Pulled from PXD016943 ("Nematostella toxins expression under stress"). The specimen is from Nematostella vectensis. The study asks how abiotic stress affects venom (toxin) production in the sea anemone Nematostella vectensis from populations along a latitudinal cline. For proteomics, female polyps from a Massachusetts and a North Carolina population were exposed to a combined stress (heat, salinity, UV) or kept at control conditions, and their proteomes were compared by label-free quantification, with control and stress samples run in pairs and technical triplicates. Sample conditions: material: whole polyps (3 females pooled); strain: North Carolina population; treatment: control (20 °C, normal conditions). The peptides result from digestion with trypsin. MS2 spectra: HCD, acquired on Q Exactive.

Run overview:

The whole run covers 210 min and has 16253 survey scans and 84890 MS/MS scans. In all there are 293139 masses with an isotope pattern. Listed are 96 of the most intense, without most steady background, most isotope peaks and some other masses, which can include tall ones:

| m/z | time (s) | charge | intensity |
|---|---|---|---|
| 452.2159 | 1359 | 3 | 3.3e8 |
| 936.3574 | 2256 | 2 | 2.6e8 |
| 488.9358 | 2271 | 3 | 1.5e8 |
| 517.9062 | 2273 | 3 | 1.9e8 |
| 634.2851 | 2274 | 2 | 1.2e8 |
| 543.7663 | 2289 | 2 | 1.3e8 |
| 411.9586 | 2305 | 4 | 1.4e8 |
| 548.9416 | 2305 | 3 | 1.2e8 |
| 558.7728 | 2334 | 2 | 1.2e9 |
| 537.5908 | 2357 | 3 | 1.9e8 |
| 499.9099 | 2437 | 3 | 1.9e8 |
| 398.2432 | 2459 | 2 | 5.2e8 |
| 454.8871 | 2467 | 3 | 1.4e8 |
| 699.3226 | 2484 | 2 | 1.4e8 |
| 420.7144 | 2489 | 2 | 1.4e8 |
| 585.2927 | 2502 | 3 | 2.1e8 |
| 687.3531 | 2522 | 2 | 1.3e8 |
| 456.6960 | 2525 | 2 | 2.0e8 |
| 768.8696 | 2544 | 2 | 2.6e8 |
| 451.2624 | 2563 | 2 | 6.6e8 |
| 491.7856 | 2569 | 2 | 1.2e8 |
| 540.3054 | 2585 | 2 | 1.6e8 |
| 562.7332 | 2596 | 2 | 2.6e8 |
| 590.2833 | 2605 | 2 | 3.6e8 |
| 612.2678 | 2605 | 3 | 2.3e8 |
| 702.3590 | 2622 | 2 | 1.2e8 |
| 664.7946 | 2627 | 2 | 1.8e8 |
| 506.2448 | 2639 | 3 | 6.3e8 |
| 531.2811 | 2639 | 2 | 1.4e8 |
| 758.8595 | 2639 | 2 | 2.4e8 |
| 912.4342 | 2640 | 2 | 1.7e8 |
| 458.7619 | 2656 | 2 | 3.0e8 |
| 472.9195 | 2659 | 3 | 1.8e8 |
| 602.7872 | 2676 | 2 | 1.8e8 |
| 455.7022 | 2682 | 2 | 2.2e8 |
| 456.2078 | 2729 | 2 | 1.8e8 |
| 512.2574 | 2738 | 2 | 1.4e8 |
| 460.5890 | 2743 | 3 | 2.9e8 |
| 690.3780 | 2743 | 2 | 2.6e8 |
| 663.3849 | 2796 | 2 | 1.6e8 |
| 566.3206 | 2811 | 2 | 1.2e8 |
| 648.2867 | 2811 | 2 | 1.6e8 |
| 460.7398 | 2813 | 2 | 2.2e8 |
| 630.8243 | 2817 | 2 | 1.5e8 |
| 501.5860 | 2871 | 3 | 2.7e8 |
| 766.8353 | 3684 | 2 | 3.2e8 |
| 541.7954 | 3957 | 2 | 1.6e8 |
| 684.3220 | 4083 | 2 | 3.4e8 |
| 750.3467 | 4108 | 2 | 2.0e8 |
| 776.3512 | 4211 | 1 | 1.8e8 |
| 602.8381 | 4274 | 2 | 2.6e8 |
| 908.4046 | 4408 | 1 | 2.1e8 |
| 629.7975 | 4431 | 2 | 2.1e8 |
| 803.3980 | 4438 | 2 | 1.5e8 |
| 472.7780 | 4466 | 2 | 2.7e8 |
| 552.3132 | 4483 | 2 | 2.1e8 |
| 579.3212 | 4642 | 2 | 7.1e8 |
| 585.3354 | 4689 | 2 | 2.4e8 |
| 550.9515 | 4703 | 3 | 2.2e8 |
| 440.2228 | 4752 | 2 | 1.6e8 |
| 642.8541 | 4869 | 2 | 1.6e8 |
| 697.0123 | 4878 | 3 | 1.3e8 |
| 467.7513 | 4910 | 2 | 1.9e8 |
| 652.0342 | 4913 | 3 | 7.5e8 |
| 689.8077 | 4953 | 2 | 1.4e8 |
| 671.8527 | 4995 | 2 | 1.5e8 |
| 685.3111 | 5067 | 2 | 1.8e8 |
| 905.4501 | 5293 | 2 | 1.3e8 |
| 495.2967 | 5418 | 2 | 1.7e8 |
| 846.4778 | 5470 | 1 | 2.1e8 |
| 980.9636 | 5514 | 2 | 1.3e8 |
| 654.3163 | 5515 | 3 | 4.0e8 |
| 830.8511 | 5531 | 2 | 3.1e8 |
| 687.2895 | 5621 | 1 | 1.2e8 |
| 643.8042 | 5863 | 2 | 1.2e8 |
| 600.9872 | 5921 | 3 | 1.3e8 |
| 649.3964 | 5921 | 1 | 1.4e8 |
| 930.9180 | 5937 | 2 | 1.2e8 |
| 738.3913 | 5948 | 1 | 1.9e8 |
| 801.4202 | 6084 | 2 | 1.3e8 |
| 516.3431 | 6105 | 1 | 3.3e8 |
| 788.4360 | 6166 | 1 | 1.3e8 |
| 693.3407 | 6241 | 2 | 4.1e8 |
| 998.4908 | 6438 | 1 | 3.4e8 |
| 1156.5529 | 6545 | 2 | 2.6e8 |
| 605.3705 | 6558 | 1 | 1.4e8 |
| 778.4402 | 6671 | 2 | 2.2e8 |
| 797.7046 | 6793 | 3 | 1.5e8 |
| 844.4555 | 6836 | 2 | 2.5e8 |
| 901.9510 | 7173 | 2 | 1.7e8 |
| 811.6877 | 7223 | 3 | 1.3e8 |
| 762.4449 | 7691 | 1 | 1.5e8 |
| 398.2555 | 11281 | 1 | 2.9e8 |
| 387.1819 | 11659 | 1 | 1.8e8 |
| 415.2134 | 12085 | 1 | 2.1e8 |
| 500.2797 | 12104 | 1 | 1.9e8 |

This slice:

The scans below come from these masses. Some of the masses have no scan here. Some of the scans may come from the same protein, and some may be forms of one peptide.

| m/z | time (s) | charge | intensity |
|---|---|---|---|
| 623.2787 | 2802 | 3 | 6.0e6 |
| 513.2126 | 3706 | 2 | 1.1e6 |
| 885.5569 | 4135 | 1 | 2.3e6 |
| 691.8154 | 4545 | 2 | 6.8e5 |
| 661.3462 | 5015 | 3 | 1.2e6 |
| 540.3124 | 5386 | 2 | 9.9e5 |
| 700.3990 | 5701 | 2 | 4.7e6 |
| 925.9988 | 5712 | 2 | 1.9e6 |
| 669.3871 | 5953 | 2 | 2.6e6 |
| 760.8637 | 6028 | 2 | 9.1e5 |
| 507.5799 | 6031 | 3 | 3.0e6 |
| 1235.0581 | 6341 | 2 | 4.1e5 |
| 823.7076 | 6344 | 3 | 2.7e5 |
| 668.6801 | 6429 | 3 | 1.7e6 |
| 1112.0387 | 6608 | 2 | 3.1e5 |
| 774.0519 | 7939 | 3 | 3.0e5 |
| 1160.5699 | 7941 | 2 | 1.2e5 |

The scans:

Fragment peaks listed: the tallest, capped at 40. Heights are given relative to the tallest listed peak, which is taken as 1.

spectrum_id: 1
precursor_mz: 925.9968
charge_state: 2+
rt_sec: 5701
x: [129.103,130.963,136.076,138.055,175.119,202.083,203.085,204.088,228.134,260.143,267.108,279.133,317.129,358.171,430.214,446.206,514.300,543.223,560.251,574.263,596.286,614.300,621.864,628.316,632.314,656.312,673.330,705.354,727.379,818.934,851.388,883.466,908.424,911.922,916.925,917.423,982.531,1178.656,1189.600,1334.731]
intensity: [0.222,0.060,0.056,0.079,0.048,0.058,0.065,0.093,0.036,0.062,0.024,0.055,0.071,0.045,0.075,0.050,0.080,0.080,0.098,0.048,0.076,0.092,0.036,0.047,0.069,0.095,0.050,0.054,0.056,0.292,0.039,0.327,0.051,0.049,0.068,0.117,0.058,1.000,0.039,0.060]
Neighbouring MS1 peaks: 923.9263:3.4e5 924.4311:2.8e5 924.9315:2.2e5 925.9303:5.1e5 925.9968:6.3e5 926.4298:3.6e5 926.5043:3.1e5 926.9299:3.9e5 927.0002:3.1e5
Annotation:
ion	m/z
y1	175.119
int(NS)	202.083
b2	203.085
int(IN)	228.134
int(NSGV)	358.171
b4	430.214
b6	574.263
b7-NH3	656.312
b7	673.330
y8	883.466
y9	982.531
y11	1178.656
y13	1334.731
First choice: MAINSGVPVVPGTENPIR (confidence 90%)

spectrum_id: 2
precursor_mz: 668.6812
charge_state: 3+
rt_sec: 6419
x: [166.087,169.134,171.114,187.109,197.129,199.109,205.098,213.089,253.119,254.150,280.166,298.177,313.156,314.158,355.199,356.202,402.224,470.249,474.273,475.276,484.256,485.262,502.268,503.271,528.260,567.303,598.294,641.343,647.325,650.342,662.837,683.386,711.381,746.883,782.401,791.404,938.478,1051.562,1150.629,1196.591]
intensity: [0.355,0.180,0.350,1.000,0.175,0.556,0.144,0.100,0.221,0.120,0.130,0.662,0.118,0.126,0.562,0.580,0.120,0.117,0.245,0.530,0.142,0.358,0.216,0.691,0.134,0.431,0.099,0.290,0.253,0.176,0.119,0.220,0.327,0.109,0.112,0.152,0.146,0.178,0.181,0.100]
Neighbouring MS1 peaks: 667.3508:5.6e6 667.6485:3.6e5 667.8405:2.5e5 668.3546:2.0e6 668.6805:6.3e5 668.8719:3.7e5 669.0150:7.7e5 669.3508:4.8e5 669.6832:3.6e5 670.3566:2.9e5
Annotation:
ion	m/z
b6	598.294
y11(2+)	647.325
a7	683.386
b7	711.381
b8-NH3	791.404
y10	1196.591
First choice: GRPGETLPPFDFEALETK (confidence 60%)

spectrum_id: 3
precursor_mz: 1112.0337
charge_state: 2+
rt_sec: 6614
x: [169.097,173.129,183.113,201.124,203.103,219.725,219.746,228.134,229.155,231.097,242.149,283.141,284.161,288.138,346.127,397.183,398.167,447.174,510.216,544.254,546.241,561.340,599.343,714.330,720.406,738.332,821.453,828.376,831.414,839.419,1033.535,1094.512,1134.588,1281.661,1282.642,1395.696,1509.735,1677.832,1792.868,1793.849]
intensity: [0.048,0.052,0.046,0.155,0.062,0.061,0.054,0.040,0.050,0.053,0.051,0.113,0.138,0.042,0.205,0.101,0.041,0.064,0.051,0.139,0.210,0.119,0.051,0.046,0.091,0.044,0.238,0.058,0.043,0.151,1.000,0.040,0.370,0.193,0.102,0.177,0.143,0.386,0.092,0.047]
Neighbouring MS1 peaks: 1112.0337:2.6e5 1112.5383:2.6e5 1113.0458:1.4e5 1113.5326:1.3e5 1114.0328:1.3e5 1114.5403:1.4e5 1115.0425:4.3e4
Annotation:
ion	m/z
int(PA)	169.097
a2	173.129
b2-H2O	183.113
b2	201.124
int(TT)	203.103
int(TE)	231.097
int(PAN)	283.141
b3-H2O	284.161
int(TED)	346.127
int(PANN)	397.183
int(DPAN)	398.167
int(TTED)	447.174
int(PANNF)	544.254
b5	546.241
b7	714.330
y6	720.406
y7	821.453
b8	828.376
y15(2+)	839.419
y9	1033.535
y10	1134.588
y11	1281.661
y12	1395.696
y13	1509.735
y15	1677.832
y16	1792.868
First choice: VTTEDPANNFTPDTGRIEVF (confidence 99%)

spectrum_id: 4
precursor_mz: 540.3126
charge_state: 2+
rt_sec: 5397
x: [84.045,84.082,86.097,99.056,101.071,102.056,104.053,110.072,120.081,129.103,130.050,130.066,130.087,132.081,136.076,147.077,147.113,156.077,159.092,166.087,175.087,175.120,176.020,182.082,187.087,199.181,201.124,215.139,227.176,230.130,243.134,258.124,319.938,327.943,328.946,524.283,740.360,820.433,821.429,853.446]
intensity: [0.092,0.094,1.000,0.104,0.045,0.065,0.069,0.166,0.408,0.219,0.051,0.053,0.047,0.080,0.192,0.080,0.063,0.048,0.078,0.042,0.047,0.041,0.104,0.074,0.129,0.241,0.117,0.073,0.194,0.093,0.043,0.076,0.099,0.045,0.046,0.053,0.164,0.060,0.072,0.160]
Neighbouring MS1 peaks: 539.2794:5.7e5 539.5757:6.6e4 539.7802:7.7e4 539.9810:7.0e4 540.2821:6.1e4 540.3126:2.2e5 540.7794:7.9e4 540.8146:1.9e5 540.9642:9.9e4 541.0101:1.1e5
Annotation:
ion	m/z
Imm-L/I	86.097
Imm-F	120.081
y1	175.120
a2	199.181
int(IT)	215.139
b2	227.176
y4	524.283
y6	740.360
y7	853.446
First choice: LLITDTTFR (confidence 98%)

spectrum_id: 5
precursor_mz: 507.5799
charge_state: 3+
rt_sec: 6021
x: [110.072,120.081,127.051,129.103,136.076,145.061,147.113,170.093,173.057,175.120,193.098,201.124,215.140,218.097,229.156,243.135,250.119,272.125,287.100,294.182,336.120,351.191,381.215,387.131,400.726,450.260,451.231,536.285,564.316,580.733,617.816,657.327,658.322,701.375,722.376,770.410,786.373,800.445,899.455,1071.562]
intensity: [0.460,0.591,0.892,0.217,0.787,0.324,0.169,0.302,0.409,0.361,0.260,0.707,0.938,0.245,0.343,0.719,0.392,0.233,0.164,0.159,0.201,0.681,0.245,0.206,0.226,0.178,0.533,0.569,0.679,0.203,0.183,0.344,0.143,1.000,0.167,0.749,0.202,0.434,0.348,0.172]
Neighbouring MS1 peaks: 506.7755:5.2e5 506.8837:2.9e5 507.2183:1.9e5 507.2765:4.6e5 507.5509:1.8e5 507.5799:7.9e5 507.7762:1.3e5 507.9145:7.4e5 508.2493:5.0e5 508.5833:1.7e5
Annotation:
ion	m/z
Imm-H	110.072
Imm-F	120.081
Imm-Y	136.076
a2	145.061
b2	173.057
y1	175.120
int(GDV)	272.125
b3	287.100
int(YGD)	336.120
y5(2+)	351.191
y6(2+)	400.726
y7(2+)	450.260
y3	451.231
y9(2+)	536.285
y4	564.316
y10(2+)	617.816
y5	701.375
y6	800.445
y9	1071.562
First choice: GDNYGDVVHLFER (confidence 99%)

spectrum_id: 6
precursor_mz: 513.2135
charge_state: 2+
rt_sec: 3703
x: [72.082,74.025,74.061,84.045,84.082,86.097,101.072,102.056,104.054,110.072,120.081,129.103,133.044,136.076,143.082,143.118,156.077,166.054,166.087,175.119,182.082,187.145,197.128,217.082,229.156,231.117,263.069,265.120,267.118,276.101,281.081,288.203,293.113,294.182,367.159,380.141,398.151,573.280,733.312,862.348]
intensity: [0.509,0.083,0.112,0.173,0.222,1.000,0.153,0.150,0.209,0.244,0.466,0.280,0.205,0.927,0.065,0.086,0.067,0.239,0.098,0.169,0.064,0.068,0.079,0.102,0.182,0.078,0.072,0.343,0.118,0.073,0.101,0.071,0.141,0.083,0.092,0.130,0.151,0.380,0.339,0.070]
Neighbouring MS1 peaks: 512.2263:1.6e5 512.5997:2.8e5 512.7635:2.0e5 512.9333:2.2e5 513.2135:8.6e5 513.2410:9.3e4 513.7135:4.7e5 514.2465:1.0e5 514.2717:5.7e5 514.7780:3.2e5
Annotation:
ion	m/z
Imm-E-H2O	84.045
Imm-E	102.056
Imm-C(cam)	133.044
Imm-Y	136.076
y1	175.119
a2	265.120
b2	293.113
y5(2+)	367.159
y4	573.280
y5	733.312
y6	862.348
First choice: YEC[Carbamidomethyl]PWDR (confidence 95%)

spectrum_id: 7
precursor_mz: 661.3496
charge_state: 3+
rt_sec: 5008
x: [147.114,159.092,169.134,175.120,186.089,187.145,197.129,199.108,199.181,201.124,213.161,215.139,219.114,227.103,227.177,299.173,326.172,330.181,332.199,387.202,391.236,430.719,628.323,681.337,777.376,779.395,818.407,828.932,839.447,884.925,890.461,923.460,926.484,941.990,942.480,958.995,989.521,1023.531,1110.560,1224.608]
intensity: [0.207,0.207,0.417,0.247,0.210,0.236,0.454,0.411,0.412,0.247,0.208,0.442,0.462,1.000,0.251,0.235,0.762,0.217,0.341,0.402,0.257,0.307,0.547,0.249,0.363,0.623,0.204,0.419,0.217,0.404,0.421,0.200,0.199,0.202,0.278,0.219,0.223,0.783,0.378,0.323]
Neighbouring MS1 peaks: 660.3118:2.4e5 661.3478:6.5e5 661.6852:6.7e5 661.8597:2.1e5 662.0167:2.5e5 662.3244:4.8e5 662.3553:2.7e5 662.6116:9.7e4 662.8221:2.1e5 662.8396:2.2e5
Annotation:
ion	m/z
a2	169.134
b2	197.129
int(PE-CO)	199.108
int(PE)	227.103
b3	326.172
y6-NH3(2+)	330.181
y17(3+)	628.323
y12(2+)	681.337
y14(2+)	779.395
y15(2+)	828.932
y7	839.447
y8	926.484
b9-NH3	942.480
y9	1023.531
y10	1110.560
y11	1224.608
First choice: VPEVPVHNSPSYIRPSGF (confidence 99%)

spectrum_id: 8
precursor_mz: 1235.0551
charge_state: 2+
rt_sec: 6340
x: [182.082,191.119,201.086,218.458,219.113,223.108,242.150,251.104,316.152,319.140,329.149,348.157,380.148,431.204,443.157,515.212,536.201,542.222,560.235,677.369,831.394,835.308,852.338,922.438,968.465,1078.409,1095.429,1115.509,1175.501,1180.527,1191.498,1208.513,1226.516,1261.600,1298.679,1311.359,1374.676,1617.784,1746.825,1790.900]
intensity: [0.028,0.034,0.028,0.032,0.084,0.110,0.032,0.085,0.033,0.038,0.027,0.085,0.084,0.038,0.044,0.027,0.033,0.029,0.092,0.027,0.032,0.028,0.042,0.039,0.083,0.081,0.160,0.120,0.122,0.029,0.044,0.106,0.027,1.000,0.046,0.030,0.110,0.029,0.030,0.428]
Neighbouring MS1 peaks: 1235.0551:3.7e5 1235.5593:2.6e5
Annotation:
ion	m/z
y3	431.204
b5-H2O	443.157
int(YENE)	536.201
b6-H2O	542.222
b6	560.235
b8-NH3	835.308
b8	852.338
y7	922.438
b10-NH3	1078.409
b10	1095.429
b11-NH3	1191.498
b11	1208.513
y11	1261.600
y12	1374.676
y14	1617.784
y15	1746.825
First choice: SGNSDVYENEIPGGQYTNLHFQ (confidence 90%)

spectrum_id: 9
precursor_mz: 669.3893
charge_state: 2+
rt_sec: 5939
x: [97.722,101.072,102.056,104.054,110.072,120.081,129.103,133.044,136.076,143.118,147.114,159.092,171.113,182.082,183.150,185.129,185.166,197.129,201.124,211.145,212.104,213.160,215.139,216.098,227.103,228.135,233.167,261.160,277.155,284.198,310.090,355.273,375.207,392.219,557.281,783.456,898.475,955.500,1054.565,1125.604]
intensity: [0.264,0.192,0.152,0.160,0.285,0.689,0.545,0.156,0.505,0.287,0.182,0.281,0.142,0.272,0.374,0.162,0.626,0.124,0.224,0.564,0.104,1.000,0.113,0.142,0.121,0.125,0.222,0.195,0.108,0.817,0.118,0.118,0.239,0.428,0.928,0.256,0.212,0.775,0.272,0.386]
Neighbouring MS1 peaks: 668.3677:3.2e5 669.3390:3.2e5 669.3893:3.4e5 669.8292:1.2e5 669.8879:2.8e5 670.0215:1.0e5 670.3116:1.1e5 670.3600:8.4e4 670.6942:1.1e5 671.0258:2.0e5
Annotation:
ion	m/z
int(AV-CO)	143.118
int(AV)	171.113
int(LP-CO)	183.150
int(LA)	185.129
a2	185.166
int(LP)	211.145
int(PN)	212.104
b2	213.160
int(AVG)	228.135
b3	284.198
y5	557.281
y7	783.456
y8	898.475
y9	955.500
y10	1054.565
y11	1125.604
First choice: VLAVGDLLPNGNR (confidence 90%)

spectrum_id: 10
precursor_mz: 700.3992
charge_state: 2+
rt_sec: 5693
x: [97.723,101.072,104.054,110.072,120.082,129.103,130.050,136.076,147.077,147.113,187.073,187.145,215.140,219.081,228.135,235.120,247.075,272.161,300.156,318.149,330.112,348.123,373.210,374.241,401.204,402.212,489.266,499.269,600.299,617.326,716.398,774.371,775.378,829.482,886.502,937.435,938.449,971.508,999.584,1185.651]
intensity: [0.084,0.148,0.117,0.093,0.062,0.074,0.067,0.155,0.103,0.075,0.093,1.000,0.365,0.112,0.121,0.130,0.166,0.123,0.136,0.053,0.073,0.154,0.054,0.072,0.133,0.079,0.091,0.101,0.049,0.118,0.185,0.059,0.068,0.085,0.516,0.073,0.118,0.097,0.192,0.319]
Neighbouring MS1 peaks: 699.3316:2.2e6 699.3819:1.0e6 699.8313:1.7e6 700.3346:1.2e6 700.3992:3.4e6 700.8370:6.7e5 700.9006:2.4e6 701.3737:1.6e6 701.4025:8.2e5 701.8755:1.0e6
Annotation:
ion	m/z
Imm-Q	101.072
y1-H2O	129.103
y1	147.113
int(GE)	187.073
a2	187.145
b2	215.140
int(VQ)	228.135
b3	272.161
int(LGE)	300.156
a4	373.210
y3	374.241
b4	401.204
y4	489.266
y5-NH3	600.299
y5	617.326
y6	716.398
y7	829.482
y8	886.502
y9	999.584
y11	1185.651
First choice: TLGELGLVQDNIK (confidence 99%)

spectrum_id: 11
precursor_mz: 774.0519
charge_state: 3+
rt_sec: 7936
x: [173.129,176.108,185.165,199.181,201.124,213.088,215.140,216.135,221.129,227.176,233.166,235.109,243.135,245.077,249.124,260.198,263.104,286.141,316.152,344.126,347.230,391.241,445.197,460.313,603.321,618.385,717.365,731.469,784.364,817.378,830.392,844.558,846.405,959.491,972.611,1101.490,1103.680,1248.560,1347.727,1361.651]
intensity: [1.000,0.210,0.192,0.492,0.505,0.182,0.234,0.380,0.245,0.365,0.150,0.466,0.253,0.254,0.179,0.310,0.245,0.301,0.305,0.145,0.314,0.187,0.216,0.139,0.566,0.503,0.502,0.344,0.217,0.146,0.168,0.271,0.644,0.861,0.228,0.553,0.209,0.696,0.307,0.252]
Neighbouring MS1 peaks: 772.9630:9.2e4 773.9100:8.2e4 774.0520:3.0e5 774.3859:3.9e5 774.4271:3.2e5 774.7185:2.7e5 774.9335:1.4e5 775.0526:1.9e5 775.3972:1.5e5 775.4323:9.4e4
Annotation:
ion	m/z
int(VT-CO)	173.129
int(IL-CO)	199.181
int(VT)	201.124
int(PD)	213.088
int(LE-CO)	215.140
int(IL)	227.176
a2	235.109
int(LE)	243.135
y2	260.198
b2	263.104
int(LDG)	286.141
y3	391.241
y5	603.321
y6	717.365
b7	784.364
y7	846.405
y8	959.491
b10	1101.490
b11	1248.560
b12	1361.651
First choice: DFLDGHVTTDFILENPDMLK (confidence 99%)

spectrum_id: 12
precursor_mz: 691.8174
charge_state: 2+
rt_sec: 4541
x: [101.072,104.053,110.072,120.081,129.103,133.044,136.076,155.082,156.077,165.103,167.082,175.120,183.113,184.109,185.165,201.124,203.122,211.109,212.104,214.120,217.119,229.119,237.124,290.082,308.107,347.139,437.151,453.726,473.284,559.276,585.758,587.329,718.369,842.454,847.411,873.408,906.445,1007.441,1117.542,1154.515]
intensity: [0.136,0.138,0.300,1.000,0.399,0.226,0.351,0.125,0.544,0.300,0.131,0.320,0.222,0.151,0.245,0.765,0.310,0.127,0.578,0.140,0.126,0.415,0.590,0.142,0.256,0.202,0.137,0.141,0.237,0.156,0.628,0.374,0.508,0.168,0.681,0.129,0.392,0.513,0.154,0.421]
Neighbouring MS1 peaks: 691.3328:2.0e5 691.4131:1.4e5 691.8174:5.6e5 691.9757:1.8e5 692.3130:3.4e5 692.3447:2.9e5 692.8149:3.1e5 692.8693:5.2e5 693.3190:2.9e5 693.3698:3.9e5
Annotation:
ion	m/z
Imm-Q	101.072
Imm-M	104.053
Imm-F	120.081
Imm-C(cam)	133.044
y1	175.120
a2	201.124
b2-H2O	211.109
b2	229.119
int(C[Carbamidomethyl]E)	290.082
int(FC[Carbamidomethyl])	308.107
int(FC[Carbamidomethyl]E)	437.151
y4	473.284
y5	587.329
y6	718.369
y7	847.411
y8	1007.441
y9	1154.515
First choice: EVFC[Carbamidomethyl]EMNGQLR (confidence 99%)

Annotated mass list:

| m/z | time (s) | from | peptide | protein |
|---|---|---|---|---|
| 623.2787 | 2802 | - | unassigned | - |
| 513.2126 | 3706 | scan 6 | YEC[Carbamidomethyl]PWDR | Pyruvate carboxylase (A7RIZ1) |
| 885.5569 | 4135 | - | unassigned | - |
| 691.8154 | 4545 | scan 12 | EVFC[Carbamidomethyl]EMNGQLR | Pyruvate carboxylase (A7RIZ1) |
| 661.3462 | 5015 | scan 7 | VPEVPVHNSPSYIRPSGF | Pyruvate carboxylase (A7RIZ1) |
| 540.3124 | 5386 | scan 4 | LLITDTTFR | Pyruvate carboxylase (A7RIZ1) |
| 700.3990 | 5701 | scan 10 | TLGELGLVQDNIK | Pyruvate carboxylase (A7RIZ1) |
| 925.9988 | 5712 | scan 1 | MAINSGVPVVPGTENPIR | Pyruvate carboxylase (A7RIZ1) |
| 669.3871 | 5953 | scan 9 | VLAVGDLLPNGNR | Pyruvate carboxylase (A7RIZ1) |
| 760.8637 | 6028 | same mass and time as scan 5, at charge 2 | GDNYGDVVHLFER | Pyruvate carboxylase (A7RIZ1) |
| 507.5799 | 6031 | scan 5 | GDNYGDVVHLFER | Pyruvate carboxylase (A7RIZ1) |
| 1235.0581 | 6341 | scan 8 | SGNSDVYENEIPGGQYTNLHFQ | Pyruvate carboxylase (A7RIZ1) |
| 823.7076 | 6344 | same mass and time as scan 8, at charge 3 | SGNSDVYENEIPGGQYTNLHFQ | Pyruvate carboxylase (A7RIZ1) |
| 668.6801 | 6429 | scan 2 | GRPGETLPPFDFEALETK (uncertain) | Pyruvate carboxylase (A7RIZ1), if the peptide is right |
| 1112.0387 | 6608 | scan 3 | VTTEDPANNFTPDTGRIEVF | Pyruvate carboxylase (A7RIZ1) |
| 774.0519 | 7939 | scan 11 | DFLDGHVTTDFILENPDMLK | Pyruvate carboxylase (A7RIZ1) |
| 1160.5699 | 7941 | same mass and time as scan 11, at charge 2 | DFLDGHVTTDFILENPDMLK | Pyruvate carboxylase (A7RIZ1) |

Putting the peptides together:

- Scans 1, 3, 4, 5, 6, 7, 8, 9, 10, 11 and 12: 11 peptides of Pyruvate carboxylase (NEMVEDRAFT_v1g178585, A7RIZ1). These scans cover residues 171-188, 264-276, 369-381, 391-410, 483-502, 542-559, 581-589, 638-644, 874-895 and 1081-1104 of its 1200 residues. Scan 2 may belong here too.